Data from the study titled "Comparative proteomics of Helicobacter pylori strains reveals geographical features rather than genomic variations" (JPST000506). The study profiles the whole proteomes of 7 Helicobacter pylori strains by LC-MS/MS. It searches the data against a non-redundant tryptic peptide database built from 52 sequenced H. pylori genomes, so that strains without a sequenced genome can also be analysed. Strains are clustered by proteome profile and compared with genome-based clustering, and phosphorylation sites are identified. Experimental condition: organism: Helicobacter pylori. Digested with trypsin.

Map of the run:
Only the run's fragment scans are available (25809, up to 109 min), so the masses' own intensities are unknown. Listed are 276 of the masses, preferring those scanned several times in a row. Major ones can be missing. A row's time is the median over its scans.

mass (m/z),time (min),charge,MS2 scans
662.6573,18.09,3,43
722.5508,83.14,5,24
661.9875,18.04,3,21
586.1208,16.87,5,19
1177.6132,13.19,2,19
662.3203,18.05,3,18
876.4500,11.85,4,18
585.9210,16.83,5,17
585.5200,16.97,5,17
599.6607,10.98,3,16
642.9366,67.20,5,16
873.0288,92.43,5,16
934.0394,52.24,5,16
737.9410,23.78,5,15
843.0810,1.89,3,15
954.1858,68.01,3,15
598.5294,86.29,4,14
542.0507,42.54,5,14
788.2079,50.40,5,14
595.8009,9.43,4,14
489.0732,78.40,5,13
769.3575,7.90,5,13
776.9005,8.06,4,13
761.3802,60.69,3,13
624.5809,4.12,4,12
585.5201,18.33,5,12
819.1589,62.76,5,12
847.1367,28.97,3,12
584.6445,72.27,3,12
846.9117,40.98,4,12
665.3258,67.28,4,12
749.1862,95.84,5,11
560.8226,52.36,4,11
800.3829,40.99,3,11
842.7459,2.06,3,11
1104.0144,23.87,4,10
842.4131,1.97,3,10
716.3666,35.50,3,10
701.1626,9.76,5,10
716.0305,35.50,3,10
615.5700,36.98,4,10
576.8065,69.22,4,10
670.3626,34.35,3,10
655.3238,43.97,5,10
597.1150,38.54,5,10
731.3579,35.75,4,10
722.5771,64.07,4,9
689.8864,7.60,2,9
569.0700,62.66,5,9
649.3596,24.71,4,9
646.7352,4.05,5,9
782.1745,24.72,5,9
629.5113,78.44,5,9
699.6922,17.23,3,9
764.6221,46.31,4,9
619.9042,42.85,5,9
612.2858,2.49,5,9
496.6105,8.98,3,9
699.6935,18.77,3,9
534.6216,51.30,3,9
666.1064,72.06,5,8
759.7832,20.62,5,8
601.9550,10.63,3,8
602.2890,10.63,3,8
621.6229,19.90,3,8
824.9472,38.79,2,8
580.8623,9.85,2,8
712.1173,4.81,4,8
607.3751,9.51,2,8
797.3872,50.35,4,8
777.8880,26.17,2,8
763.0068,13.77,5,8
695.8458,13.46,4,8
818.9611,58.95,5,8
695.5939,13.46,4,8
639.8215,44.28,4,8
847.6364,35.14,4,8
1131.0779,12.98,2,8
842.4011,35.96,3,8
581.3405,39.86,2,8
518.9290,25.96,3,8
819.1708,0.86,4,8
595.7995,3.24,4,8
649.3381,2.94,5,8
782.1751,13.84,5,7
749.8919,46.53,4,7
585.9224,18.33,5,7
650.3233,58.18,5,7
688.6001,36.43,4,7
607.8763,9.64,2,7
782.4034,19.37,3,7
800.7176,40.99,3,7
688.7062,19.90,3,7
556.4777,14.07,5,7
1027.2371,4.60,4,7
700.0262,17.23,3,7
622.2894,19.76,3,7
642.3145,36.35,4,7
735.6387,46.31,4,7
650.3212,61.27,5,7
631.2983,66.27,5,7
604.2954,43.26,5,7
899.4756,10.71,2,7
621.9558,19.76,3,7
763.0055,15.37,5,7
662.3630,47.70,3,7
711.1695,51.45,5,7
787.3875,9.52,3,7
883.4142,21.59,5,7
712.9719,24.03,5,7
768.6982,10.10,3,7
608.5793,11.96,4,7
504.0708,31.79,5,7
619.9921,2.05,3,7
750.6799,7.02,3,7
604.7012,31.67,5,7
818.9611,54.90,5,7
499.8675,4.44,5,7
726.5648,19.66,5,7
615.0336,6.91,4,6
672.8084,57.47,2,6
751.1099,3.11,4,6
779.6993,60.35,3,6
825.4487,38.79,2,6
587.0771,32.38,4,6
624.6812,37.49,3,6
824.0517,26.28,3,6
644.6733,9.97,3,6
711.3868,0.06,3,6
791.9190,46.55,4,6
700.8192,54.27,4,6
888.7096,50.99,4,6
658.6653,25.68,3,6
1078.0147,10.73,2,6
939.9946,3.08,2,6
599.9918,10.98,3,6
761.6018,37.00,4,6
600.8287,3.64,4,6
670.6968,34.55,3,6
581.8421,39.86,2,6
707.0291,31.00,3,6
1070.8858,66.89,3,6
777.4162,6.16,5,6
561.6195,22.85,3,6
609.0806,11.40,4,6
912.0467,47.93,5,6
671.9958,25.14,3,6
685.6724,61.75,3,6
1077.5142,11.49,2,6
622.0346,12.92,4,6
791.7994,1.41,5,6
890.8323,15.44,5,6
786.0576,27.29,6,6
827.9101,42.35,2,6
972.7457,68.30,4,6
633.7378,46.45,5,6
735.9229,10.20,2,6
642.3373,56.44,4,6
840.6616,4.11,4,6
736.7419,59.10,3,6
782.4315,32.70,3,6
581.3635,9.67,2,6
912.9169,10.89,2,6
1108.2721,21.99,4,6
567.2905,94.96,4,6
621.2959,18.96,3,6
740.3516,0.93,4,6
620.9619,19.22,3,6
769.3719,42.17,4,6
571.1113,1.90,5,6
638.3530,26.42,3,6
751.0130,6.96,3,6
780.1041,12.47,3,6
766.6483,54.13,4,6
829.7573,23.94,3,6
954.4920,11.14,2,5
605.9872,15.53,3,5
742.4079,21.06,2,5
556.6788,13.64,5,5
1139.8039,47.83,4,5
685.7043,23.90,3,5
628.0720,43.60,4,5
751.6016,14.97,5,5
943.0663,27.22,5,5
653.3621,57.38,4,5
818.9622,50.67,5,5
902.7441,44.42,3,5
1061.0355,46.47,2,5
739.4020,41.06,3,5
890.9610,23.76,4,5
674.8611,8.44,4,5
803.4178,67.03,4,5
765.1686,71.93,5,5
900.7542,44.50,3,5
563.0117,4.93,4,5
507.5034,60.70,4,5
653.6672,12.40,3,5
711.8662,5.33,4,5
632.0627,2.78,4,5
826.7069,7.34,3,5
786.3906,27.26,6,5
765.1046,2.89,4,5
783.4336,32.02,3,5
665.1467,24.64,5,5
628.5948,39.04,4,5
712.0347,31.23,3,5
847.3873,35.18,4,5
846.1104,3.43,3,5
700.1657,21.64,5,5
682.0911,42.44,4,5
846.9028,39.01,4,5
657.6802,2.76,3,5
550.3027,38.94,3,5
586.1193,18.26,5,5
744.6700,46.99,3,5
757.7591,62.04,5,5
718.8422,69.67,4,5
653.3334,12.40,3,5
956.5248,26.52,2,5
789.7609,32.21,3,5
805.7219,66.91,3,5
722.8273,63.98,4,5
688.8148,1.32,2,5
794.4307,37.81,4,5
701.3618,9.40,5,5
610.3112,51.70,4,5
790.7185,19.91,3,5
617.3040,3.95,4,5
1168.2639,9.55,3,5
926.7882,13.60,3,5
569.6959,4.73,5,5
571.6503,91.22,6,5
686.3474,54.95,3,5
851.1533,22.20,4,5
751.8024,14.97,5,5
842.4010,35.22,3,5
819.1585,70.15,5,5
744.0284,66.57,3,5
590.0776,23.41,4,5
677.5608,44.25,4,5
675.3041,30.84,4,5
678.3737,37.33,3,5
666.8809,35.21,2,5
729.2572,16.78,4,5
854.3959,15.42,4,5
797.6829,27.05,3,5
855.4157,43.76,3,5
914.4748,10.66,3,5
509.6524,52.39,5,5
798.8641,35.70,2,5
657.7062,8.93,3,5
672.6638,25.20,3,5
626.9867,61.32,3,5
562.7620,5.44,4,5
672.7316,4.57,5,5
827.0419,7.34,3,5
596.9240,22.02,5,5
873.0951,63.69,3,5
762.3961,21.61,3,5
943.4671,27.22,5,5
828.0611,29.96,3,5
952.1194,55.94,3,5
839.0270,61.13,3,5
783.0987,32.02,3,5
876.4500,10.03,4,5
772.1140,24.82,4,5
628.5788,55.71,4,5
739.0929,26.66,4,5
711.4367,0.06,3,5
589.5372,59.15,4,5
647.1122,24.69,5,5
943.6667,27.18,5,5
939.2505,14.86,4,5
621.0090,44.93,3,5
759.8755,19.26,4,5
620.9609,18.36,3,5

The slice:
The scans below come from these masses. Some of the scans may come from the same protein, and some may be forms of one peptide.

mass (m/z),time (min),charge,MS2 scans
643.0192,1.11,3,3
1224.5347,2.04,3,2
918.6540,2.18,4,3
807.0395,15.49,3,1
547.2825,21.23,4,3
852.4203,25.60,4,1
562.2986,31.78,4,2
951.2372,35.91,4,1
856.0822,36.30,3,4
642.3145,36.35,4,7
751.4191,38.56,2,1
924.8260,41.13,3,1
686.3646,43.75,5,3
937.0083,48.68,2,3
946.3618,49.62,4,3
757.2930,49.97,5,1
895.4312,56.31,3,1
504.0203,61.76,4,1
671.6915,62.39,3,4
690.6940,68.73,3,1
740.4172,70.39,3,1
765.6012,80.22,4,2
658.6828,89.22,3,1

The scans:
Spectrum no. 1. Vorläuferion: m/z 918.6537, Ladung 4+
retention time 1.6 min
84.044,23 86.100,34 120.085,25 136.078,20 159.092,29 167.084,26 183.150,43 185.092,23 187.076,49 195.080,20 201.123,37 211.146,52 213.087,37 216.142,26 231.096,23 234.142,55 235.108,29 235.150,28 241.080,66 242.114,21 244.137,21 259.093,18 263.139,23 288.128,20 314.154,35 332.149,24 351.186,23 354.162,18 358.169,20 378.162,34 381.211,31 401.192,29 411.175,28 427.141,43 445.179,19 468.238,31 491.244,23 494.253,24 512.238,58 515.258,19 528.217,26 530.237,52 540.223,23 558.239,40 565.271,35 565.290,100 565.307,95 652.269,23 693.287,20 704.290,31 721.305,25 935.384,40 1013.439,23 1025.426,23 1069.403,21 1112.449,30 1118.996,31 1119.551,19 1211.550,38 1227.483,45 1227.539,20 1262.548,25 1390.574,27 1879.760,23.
Match: EEEGIYVDITTGEPLFSSADKYDSGC(cam)GWPSFSK
Estimated confidence: 0.90
Close rivals: none found
Protein: Peptide methionine sulfoxide reductase MsrA/MsrB (msrAB, O25011)
Ions assigned:
y5 565.290
b2-18 241.080
y2 234.142
b4-18 427.141
b5 558.239
b8 935.384
y22^2+ 1211.550
int(YVD) 378.162
y3 381.211
y4 468.238
immonium W 159.092
y12 1390.574
b6 721.305
b5-18 540.223
a2 231.096
int(IYVD) 491.244
y18^2+ 1013.439
immonium E-18 84.044
immonium Y 136.078
b2 259.093

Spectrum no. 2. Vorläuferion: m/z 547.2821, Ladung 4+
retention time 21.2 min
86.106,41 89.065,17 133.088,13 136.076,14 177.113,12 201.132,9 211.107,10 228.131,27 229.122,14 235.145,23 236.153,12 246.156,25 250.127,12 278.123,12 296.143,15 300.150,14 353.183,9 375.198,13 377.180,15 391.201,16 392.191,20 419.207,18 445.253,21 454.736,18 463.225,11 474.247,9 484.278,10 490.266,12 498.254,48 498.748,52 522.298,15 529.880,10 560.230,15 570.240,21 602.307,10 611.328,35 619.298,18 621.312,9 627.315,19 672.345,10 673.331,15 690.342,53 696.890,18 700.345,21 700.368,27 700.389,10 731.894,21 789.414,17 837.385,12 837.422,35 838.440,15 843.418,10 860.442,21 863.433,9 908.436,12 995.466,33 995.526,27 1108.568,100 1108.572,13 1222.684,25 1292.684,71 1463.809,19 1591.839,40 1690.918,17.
Match: unknown

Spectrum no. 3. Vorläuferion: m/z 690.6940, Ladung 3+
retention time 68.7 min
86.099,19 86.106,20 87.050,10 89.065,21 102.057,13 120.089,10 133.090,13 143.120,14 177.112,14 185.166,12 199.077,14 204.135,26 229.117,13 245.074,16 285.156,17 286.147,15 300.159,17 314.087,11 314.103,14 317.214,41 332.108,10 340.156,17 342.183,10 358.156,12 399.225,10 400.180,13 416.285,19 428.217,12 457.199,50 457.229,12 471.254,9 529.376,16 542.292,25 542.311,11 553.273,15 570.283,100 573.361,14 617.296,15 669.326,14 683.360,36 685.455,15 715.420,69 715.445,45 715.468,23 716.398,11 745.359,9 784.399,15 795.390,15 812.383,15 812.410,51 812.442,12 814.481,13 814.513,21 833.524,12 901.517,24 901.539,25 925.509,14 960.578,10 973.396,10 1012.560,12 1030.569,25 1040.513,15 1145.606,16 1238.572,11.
Match: (cam)-INDGILELDESVGELVLGK
Estimated confidence: 0.75
Close rivals: none found
Protein: Phenylalanine--tRNA ligase beta subunit (pheT, P56145), if the peptide is right
Ions assigned:
b5 570.283
b7 812.410
b4 457.199
y7 715.445
y3 317.214
b6 683.360
y2 204.135
y9 901.539
a5 542.292
y10 1030.569
y8 814.513
immonium L/I 86.099
y4 416.285
b2 285.156
int(DE) 245.074
y5 529.376
y11 1145.606
b9 1040.513
b7-17 795.390
b8 925.509
a1 143.120
b3 400.180
int(LD) 229.117
y10-18 1012.560
b11-18 1238.572
int(DES) 332.108
int(DGIL) 399.225

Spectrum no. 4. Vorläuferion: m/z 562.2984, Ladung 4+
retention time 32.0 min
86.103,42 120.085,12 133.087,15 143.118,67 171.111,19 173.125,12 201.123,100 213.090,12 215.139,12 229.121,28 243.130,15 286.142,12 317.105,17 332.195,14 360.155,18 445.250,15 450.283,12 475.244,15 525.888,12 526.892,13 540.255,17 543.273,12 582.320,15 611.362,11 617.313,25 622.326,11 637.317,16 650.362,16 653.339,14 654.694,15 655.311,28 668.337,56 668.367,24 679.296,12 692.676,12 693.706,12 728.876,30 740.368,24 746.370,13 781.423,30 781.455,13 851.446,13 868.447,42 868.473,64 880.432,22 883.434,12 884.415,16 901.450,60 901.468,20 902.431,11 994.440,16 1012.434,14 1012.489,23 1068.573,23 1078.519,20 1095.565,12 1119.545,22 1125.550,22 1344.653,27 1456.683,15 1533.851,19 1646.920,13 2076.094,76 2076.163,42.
Match: GIDSNLIHSLQSISLSMFRK
Estimated confidence: 0.90
Close rivals: none found
Protein: Class II aldolase/adducin N-terminal domain-containing protein (C2842_00600, A0AAN1K363)
Ions assigned:
y18 2076.094
a2 143.118
y7 868.473
b15-17^2+ 781.423
y5 668.367
y9 1068.573
b2 171.111
y14 1646.920
y7-17 851.446
b3 286.142
y3 450.283

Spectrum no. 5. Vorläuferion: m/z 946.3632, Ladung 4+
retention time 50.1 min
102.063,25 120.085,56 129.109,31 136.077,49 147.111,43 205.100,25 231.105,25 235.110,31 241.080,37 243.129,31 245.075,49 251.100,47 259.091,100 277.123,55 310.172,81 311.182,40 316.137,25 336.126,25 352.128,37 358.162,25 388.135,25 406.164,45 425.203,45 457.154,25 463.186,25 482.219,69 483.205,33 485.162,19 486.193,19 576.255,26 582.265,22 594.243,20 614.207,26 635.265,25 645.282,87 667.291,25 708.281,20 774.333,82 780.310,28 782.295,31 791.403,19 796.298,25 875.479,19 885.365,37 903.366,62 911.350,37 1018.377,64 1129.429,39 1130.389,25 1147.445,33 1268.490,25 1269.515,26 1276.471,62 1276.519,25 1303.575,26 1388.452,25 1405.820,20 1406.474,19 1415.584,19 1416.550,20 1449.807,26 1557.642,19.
Match: MKDYEDELEDFEEEELEGFEEEDEEYGDYK
Estimated confidence: 0.90
Close rivals: none found
Protein: Highly acidic protein (AA973_02895, A0A0B2EHZ0)
Ions assigned:
y5 645.282
y6 774.333
y2 310.172
y4 482.219
y8 1018.377
y7 903.366
y10 1276.471
immonium Y 136.077
y3 425.203
y1 147.111
y9-18 1129.429
b7 911.350
y7-18 885.365
y9 1147.445
b6 782.295
y13-18^2+ 796.298
y9-17 1130.389
b10 1268.490
int(EEE) 388.135
b11^2+ 708.281

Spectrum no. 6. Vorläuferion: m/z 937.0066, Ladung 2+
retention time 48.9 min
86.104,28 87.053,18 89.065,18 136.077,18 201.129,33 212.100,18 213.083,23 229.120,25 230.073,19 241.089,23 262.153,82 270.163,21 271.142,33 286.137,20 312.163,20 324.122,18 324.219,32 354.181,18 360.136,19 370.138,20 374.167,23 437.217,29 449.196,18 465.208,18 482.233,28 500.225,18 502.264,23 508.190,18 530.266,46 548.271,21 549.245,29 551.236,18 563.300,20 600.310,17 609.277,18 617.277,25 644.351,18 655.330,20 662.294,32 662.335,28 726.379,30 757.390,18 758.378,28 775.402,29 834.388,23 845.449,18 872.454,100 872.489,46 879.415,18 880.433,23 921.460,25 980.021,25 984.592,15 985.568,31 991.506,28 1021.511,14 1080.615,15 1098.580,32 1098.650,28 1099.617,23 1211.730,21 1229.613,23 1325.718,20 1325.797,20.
Match: (ac)-M(ox)TKENLPIIFGPVLSR
Estimated confidence: 0.90
Close rivals: none found
Protein: Radical SAM core domain-containing protein (AA977_00600, A0A1A9HBH3)
Ions assigned:
y2 262.153
b5 662.294
b9 1098.580
y10 1098.650
y11 1211.730
y12 1325.797
y9-17 984.592

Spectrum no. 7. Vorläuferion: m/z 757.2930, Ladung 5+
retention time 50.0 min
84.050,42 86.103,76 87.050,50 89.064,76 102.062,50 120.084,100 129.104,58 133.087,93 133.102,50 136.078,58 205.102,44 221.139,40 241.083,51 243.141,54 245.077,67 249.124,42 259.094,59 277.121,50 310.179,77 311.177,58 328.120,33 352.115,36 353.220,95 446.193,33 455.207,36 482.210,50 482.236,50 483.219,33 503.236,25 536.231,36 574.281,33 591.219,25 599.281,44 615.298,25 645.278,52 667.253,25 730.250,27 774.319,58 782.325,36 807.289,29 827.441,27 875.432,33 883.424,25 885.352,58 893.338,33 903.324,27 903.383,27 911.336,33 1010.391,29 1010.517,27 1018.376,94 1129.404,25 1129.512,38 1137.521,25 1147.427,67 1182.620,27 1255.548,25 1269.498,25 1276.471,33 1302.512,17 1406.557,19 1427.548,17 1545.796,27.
Same neutral mass as scan 5, in a different charge state and at about the same time. Shared peaks include scan 5's b7, y2, y5, y6, y7, y8, y9 and y10.
Match: MKDYEDELEDFEEEELEGFEEEDEEYGDYK
Estimated confidence: 0.60
Close rivals: none found
Protein: Highly acidic protein (AA973_02895, A0A0B2EHZ0), if the peptide is right
Ions assigned:
y8 1018.376
y2 310.179
y9 1147.427
immonium Y 136.078
y6 774.319
y7-18 885.352
y5 645.278
b7-18 893.338
y10 1276.471
b7 911.336
y7 903.383
y9-18 1129.404
y23-18^2+ 1427.548

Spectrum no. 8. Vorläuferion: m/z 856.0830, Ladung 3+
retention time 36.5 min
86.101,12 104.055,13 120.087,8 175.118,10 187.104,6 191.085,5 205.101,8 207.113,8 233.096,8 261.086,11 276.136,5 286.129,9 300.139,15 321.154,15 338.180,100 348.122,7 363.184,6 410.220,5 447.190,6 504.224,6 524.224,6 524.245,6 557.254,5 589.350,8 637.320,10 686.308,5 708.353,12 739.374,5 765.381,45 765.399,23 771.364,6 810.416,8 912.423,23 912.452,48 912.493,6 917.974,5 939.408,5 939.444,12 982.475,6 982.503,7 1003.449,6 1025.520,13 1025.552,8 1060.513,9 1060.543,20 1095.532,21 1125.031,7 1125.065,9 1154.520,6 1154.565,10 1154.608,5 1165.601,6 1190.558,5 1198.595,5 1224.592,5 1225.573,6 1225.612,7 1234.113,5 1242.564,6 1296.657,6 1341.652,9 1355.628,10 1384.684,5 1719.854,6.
Match: VSMEGVEDRPGIAAEIFGALADYR
Estimated confidence: 0.75
Close rivals: none found
Ions assigned:
y2 338.180
y8 912.452
y7 765.381
y20^2+ 1060.543
b3-18 300.139
y2-17 321.154
immonium M 104.055
y5 637.320
y10 1154.565
y1 175.118
y21^2+ 1125.065
b13 1341.652
y9 1025.552
y18^2+ 982.503
y11 1225.612
int(SME) 348.122
y4 524.245
b2 187.104
b4 447.190
b9 1003.449
y12 1296.657
y23-17^2+ 1225.573
b15^2+ 771.364
y17^2+ 917.974
y23^2+ 1234.113

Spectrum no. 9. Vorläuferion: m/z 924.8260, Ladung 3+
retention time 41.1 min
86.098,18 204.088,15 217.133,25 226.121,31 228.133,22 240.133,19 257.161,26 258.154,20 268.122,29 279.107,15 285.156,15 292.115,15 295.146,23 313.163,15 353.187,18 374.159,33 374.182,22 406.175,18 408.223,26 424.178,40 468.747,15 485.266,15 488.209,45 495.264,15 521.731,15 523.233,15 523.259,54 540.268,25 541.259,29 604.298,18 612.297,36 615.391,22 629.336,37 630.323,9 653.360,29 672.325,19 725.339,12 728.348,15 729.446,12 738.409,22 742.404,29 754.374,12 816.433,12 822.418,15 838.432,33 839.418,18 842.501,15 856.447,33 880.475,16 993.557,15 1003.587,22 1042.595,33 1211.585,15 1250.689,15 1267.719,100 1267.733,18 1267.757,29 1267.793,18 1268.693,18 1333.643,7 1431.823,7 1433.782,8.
Match: (cam)-QVSSVALNPFELYPQSLINLNIQK
Estimated confidence: 0.25
Close rivals: none found
Protein: Phosphoglucosamine mutase (glmM, A0AAE7P6J0), if the peptide is right
Ions assigned:
int(NPFE) 488.209
b6 629.336
b6-17 612.297
b8-18 838.432
b8 856.447
b5-17 541.259
int(PQSLIN) 653.360
b7 742.404
a2 257.161
b5-18 540.268
y5 615.391
immonium L/I 86.098
b8-17 839.418
y11 1267.733
b2 285.156
y7 842.501
y11-17 1250.689
y4-17 485.266
b11-18 1211.585

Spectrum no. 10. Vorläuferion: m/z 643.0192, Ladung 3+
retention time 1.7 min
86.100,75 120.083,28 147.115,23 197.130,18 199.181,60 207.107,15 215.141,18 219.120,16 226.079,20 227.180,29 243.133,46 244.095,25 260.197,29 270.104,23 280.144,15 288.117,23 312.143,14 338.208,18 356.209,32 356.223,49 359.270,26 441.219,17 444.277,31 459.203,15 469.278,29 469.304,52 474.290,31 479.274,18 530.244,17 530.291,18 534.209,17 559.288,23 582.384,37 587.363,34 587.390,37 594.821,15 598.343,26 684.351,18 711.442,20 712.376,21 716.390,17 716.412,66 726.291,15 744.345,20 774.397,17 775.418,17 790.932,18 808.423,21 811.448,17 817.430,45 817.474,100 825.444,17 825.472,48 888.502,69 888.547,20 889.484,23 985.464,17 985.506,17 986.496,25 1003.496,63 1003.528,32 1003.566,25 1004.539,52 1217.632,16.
Match: IIELLENVDATEIDVLK
Estimated confidence: 0.99
Close rivals: none found
Protein: Phosphoenolpyruvate synthase (ppsA, P56070)
Ions assigned:
y7 817.474
y8 888.502
y6 716.412
a2 199.181
b4 469.304
b3 356.223
b7 825.472
b5 582.384
y9 1003.528
y4 474.290
y2 260.197
b2 227.180
y3 359.270
y9-17 986.496
y1 147.115
int(DAT) 288.117
b6 711.442
b3-18 338.208
y9-18 985.506

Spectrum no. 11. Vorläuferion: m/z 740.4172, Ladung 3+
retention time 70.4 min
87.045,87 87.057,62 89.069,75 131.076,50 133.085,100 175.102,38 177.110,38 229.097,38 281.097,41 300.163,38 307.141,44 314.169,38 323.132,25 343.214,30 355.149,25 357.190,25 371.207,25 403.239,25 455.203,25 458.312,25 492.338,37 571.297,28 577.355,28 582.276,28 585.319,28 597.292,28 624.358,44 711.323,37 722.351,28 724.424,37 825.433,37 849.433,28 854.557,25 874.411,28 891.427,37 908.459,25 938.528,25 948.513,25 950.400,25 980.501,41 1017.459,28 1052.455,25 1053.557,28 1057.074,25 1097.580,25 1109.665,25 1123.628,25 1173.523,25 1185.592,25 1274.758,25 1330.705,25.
Match: GNGLVGILVDQNVVPKDGVVVK
Estimated confidence: 0.45
Close rivals: none found
Protein: Lipid A biosynthesis lauroyl acyltransferase (HGK51_01440, A0ABD7CBL6), if the peptide is right
Ions assigned:
immonium N 87.057
b3 229.097
b8 724.424
y11^2+ 577.355
b10 938.528

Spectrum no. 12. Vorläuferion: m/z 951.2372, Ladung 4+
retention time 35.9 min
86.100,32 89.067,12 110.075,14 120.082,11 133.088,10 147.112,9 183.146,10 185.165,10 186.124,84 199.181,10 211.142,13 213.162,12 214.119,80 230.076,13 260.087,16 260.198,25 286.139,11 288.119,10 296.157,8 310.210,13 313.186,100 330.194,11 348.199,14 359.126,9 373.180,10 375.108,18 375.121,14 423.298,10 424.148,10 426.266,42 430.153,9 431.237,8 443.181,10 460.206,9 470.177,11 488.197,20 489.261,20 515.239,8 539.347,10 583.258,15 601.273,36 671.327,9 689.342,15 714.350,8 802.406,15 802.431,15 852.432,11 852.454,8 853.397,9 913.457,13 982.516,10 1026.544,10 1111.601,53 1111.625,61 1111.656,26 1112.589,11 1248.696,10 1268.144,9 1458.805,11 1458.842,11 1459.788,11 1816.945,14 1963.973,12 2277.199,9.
Match: NVVLIDSGDLLQGNSAELFNDEPIHPLVLAENDLK
Estimated confidence: 0.99
Close rivals: none found
Protein: 5'-nucleotidase C-terminal domain-containing protein (HG562_00500, A0AAE7TRZ0)
Ions assigned:
b3 313.186
a2 186.124
b2 214.119
y10 1111.625
b4 426.266
y5-17 601.273
y2 260.198
y4 489.261
int(DSG) 260.087
y6 689.342
y7 802.431
y16 1816.945
int(PLV) 310.210
int(ND) 230.076
b9 913.457
int(PI) 211.142
int(VL) 213.162
immonium F 120.082
y13 1458.842
int(GDL) 286.139
y17^2+ 982.516
b10 1026.544
int(PLVL) 423.298
b5 539.347
int(VL-28) 185.165
int(SAE) 288.119
y11 1248.696
y1 147.112
y6-18 671.327
y20 2277.199
y23^2+ 1268.144
int(AEND) 430.153
b3-17 296.157

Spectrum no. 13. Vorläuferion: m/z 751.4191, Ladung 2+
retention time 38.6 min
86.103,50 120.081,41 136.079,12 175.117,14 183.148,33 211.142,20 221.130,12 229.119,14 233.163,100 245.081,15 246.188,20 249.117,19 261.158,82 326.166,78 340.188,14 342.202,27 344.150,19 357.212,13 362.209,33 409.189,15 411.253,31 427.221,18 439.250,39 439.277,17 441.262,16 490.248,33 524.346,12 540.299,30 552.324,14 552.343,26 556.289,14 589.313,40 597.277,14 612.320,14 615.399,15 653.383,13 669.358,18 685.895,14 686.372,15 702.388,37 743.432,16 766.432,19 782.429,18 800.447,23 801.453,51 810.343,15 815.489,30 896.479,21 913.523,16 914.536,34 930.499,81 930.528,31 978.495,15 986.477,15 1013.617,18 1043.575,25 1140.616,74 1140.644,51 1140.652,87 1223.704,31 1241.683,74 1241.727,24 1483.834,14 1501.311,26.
Match: IFTPIDIIVDEVK
Estimated confidence: 0.99
Close rivals: none found
Protein: YhdP central domain-containing protein (DD776_03245, A0A496JHZ4)
Ions assigned:
a2 233.163
y10 1140.652
b2 261.158
y11 1241.683
immonium F 120.081
y5 589.313
int(PIDI) 439.250
y6 702.388
b3 362.209
y4 490.248
y11-18 1223.704
y8 930.528
y7 815.489
int(IDI) 342.202
y9 1043.575
b7 800.447
b6-18 669.358
b7-18 782.429
b8 913.523
y12-17^2+ 686.372
y12-18^2+ 685.895
y3-18 357.212

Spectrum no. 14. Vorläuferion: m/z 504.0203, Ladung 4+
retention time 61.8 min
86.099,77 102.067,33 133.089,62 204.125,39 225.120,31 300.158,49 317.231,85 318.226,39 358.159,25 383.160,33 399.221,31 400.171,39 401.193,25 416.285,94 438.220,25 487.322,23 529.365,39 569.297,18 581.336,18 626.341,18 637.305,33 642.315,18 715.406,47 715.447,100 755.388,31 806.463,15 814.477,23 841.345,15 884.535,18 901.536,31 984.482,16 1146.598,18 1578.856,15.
Match: INDGILELDESVGELVLGK
Estimated confidence: 0.90
Close rivals: none found
Protein: Phenylalanine--tRNA ligase beta subunit (pheT, P56145)
Ions assigned:
y7 715.447
y4 416.285
immonium L/I 86.099
y5 529.365
b4-17 383.160
int(DGIL) 399.221
b7 755.388
y9 901.536
int(ELD) 358.159
b6 626.341

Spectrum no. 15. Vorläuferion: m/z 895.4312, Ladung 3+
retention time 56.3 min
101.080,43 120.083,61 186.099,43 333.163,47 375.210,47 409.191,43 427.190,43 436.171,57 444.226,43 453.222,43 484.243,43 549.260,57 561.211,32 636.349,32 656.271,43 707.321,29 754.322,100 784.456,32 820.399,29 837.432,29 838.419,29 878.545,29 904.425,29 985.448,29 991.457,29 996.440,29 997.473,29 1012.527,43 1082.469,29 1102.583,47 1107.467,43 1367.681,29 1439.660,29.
Match: unassigned

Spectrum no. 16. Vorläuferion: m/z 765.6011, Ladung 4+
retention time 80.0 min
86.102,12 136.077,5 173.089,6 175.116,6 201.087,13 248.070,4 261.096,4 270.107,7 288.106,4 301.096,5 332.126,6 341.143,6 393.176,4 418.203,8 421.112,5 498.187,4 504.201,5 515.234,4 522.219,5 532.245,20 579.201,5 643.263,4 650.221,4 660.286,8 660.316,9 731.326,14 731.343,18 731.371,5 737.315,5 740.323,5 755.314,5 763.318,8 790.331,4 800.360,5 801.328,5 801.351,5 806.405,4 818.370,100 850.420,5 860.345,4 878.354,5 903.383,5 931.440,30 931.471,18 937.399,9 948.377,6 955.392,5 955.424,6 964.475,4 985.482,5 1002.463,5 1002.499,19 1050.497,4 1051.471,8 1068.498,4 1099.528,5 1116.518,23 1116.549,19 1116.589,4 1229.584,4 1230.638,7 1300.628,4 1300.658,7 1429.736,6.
Match: AESAYAFNTLIASC(cam)MEALNALSAQNNER
Estimated confidence: 0.99
Close rivals: none found
Protein: a variant or close relative of Leucine--tRNA ligase (leuS, P56457)
Ions assigned:
y7 818.370
y4 532.245
y10 1116.549
y9 1002.499
y6 731.343
y8 931.471
b2 201.087
y5 660.316
b9-18 937.399
y3 418.203
b10-17 1051.471
b3-18 270.107
y12 1300.658
y1 175.116
b9 955.424
a2 173.089
int(MEA) 332.126
b4-18 341.143
y7-17 801.351
b7 740.323
y10-17 1099.528
b5-18 504.201
y9-17 985.482
immonium Y 136.077
b5 522.219
y7-18 800.360
b10 1068.498
int(SC(cam)) 248.070
b10-18 1050.497
int(SAYA) 393.176

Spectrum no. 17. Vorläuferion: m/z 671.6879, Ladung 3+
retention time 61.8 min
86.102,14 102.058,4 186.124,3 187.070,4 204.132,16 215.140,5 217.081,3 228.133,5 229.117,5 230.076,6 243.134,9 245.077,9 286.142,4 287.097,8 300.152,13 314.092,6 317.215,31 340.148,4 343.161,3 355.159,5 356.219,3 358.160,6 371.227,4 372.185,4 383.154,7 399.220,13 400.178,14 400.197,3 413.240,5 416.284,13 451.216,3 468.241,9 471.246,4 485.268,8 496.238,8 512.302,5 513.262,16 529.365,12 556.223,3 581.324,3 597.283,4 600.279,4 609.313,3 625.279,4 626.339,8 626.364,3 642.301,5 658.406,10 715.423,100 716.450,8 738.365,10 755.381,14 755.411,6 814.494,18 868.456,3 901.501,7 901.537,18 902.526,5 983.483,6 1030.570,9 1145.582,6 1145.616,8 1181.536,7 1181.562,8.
The same neutral mass as scan 14, at another charge and at about the same time. Recurring here: that scan's b6, b7, y4, y5 and y9.
Match: INDGILELDESVGELVLGK
Estimated confidence: 0.99
Close rivals: none found
Protein: Phenylalanine--tRNA ligase beta subunit (pheT, P56145)
Ions assigned:
y7 715.423
y3 317.215
y8 814.494
y9 901.537
b5 513.262
y2 204.132
b4 400.178
b7 755.381
y4 416.284
int(DGIL) 399.220
int(GEL) 300.152
y5 529.365
y6 658.406
b7-17 738.365
int(LE) 243.134
int(DE) 245.077
y10 1030.570
int(NDG) 287.097
b11-18 1181.562
b5-17 496.238
y11 1145.616
b6 626.339
a5 485.268
b4-17 383.154
int(ND) 230.076
b9 983.483
int(ELD) 358.160
int(LD) 229.117
b2 228.133
a4 372.185
int(GE) 187.070
int(ELD-18) 340.148
b3 343.161
b8 868.456
int(ES) 217.081
b6-17 609.313

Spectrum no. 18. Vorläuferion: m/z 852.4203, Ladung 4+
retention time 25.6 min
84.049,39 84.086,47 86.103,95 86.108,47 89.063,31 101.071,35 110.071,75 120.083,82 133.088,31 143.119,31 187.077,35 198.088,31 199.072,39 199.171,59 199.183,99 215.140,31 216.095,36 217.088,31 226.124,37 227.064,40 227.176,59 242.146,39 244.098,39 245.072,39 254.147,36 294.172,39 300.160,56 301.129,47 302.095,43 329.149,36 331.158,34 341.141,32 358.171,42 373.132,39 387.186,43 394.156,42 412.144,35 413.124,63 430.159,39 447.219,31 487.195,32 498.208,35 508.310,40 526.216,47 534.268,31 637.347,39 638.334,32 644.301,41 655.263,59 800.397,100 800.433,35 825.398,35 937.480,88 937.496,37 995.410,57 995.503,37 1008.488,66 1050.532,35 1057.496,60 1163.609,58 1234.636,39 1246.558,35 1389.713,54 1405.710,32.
Match: ILQDEGIEFVFTHANNSQEALLHYETLFK
Estimated confidence: 0.60
Close rivals: none found
Protein: Protein hydE (F7218_07505, A0A7K1P1W0), if the peptide is right
Ions assigned:
a2 199.183
y7 937.480
immonium F 120.083
immonium H 110.071
b2 227.176
y4 508.310
y5 637.347
immonium Q 101.071
y6 800.433

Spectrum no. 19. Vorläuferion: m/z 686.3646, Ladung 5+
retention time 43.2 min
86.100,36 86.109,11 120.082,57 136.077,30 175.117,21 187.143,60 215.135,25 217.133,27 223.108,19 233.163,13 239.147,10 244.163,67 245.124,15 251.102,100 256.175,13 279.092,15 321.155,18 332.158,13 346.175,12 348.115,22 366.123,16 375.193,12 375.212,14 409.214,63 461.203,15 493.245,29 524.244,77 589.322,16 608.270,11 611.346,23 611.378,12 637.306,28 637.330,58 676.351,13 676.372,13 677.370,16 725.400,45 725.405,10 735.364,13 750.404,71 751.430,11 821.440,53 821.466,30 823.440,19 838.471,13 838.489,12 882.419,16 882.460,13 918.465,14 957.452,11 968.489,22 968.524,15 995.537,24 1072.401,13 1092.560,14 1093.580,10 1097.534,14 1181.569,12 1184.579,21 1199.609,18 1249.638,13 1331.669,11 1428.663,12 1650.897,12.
Match: no confident match

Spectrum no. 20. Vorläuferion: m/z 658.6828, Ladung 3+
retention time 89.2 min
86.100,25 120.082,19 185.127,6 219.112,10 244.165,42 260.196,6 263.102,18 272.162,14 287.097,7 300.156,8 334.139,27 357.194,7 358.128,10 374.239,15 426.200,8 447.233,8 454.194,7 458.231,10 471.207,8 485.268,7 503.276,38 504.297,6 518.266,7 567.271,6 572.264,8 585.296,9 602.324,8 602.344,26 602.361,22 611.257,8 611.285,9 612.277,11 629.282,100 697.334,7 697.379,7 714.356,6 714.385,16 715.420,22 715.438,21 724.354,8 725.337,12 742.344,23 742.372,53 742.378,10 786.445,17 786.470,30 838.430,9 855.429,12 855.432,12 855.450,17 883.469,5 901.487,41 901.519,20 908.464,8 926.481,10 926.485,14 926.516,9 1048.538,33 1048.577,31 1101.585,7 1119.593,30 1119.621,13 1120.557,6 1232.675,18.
Match: (cam)-TIADNGLLAFDALVENLK
Estimated confidence: 0.60
Close rivals: none found
Protein: Nickel-dependent hydrogenase large subunit (F7218_07490, A0A7K1P1Y1), if the peptide is right
Ions assigned:
b6 629.282
b7 742.372
a2 244.165
y8 901.487
y4 503.276
y9 1048.577
y7 786.470
y10 1119.593
int(AFD) 334.139
y5 602.344
y6 715.438
immonium F 120.082
int(FD) 263.102
y11 1232.675
b8 855.450
y3 374.239
b9 926.485
b2 272.162
b7-17 725.337
b4 458.231
int(AF) 219.112
b8-17 838.430
b6-18 611.285
int(IAD) 300.156
b5 572.264
b7-18 724.354
b9-18 908.464
y10-18 1101.585
y4-18 485.268
int(DNG) 287.097
int(IA) 185.127
y2 260.196
y8-18 883.469

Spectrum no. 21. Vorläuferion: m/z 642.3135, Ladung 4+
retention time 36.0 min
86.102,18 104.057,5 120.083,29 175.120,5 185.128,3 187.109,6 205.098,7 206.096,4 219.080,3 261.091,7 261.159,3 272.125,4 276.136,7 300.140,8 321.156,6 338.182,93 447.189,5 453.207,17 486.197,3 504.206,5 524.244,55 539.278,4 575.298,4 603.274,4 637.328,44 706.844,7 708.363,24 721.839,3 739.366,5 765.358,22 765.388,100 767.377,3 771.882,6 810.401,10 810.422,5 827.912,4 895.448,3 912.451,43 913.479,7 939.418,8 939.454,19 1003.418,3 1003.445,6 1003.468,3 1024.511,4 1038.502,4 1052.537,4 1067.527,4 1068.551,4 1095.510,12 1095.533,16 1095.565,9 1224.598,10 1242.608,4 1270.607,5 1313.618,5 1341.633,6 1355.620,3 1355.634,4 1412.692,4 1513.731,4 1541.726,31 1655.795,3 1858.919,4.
Match: VSMEGVEDRPGIAAEIFGALADYR
Estimated confidence: 0.75
Close rivals: none found
Ions assigned:
y7 765.388
y2 338.182
y4 524.244
y5 637.328
y8 912.451
b15 1541.726
immonium F 120.083
y6 708.363
y3 453.207
b3-18 300.140
int(FG) 205.098
int(ME) 261.091
b14^2+ 706.844
b2 187.109
y2-17 321.156
b13 1341.633
b9 1003.445
b12 1270.607
y1 175.120
b5 504.206
b4 447.189
int(PGIAAE) 539.278
a12 1242.608
b16^2+ 827.912
int(AAE) 272.125
b6 603.274
b14 1412.692
a15 1513.731
b18 1858.919
int(SM) 219.080
int(IF) 261.159
int(IA) 185.128
b5-18 486.197

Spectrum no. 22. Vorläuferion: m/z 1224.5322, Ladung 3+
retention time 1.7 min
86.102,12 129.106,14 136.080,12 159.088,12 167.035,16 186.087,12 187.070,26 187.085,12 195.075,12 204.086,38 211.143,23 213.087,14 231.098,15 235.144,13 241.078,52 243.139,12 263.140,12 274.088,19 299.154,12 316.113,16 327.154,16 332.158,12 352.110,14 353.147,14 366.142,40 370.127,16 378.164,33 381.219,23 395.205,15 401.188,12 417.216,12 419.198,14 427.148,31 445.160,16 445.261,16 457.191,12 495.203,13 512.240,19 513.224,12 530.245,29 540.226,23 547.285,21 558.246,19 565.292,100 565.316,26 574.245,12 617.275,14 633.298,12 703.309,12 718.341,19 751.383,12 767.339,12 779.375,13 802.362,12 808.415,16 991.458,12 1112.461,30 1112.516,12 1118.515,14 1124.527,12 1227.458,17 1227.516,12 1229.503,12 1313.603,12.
The same neutral mass as scan 1, in a different charge state and at about the same time. Shared peaks include scan 1's b5, y3 and y5.
Match: EEEGIYVDITTGEPLFSSADKYDSGC(cam)GWPSFSK
Estimated confidence: 0.90
Close rivals: none found
Protein: Peptide methionine sulfoxide reductase MsrA/MsrB (msrAB, O25011)
Ions assigned:
y5 565.292
b2-18 241.078
b4-18 427.148
y10 1112.461
y3 381.219
b5-18 540.226
y5-18 547.285
b5 558.246
b3-18 370.127
b4 445.160
y7 808.415
a2 231.098
int(PSFS) 419.198
y20^2+ 1118.515
y6 751.383
y9^2+ 513.224
b6-18 703.309
b7-18 802.362
y11 1227.516

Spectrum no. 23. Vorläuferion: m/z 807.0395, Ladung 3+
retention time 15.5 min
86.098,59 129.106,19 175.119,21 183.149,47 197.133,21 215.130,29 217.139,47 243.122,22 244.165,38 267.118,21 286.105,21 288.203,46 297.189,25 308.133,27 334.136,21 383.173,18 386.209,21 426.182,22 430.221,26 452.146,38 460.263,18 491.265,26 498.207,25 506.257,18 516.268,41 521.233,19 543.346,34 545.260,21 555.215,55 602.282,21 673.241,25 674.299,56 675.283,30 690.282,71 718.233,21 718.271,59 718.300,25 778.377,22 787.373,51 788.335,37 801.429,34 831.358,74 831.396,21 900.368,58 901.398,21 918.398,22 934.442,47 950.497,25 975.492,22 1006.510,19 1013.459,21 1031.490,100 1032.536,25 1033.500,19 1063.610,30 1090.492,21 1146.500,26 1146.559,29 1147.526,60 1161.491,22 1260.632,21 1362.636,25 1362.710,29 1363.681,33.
Match: (cam)-DPNNGYISLEIDPFLEDDAPK
Estimated confidence: 0.65
Close rivals: none found
Protein: a variant or close relative of Transaldolase (tal, A0AAX0RKR4), if the peptide is right
Ions assigned:
b9 1031.490
b7 831.358
a6 690.282
b6 718.271
immonium L/I 86.098
b8-18 900.368
y6 674.299
b5 555.215
y7 787.373
y8 934.442
y2 244.165
y4 430.221
y3-18 297.189
b8 918.398
b9-18 1013.459
y5 545.260
int(PFLED) 602.282

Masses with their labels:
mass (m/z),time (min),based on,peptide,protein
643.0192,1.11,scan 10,IIELLENVDATEIDVLK,ppsA
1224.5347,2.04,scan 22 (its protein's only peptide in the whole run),EEEGIYVDITTGEPLFSSADKYDSGC(cam)GWPSFSK,msrAB (rests on one peptide)
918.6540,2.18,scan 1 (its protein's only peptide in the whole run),EEEGIYVDITTGEPLFSSADKYDSGC(cam)GWPSFSK,msrAB (rests on one peptide)
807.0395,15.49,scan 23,(cam)-DPNNGYISLEIDPFLEDDAPK (uncertain),"a variant or close relative of tal, if the peptide is right"
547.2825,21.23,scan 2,unknown,-
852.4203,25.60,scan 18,ILQDEGIEFVFTHANNSQEALLHYETLFK (uncertain),"Protein hydE (A0A7K1P1W0), if the peptide is right"
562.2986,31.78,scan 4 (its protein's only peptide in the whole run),GIDSNLIHSLQSISLSMFRK,Class II aldolase/adducin N-terminal domain-containing protein (A0AAN1K363) (rests on one peptide)
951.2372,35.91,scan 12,NVVLIDSGDLLQGNSAELFNDEPIHPLVLAENDLK,5'-nucleotidase C-terminal domain-containing protein (A0AAE7TRZ0)
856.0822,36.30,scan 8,VSMEGVEDRPGIAAEIFGALADYR (uncertain),-
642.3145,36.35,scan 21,VSMEGVEDRPGIAAEIFGALADYR (uncertain),-
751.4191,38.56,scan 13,IFTPIDIIVDEVK,YhdP central domain-containing protein (A0A496JHZ4)
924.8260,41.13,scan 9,(cam)-QVSSVALNPFELYPQSLINLNIQK (only a guess),"glmM, if the peptide is right"
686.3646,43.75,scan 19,unknown,-
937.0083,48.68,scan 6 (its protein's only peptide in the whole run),(ac)-M(ox)TKENLPIIFGPVLSR,Radical SAM core domain-containing protein (A0A1A9HBH3) (rests on one peptide)
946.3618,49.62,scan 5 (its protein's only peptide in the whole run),MKDYEDELEDFEEEELEGFEEEDEEYGDYK,Highly acidic protein (A0A0B2EHZ0) (rests on one peptide)
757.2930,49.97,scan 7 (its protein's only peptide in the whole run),MKDYEDELEDFEEEELEGFEEEDEEYGDYK (uncertain),"Highly acidic protein (A0A0B2EHZ0), if the peptide is right (rests on one peptide)"
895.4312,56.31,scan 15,unknown,-
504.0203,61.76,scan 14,INDGILELDESVGELVLGK,pheT
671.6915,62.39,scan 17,INDGILELDESVGELVLGK,pheT
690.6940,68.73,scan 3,(cam)-INDGILELDESVGELVLGK (uncertain),"pheT, if the peptide is right"
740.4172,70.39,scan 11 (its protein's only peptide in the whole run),GNGLVGILVDQNVVPKDGVVVK (only a guess),"Lipid A biosynthesis lauroyl acyltransferase (A0ABD7CBL6), if the peptide is right (rests on one peptide)"
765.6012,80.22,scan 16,AESAYAFNTLIASC(cam)MEALNALSAQNNER,a variant or close relative of leuS
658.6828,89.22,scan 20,(cam)-TIADNGLLAFDALVENLK (uncertain),"Nickel-dependent hydrogenase large subunit (A0A7K1P1Y1), if the peptide is right"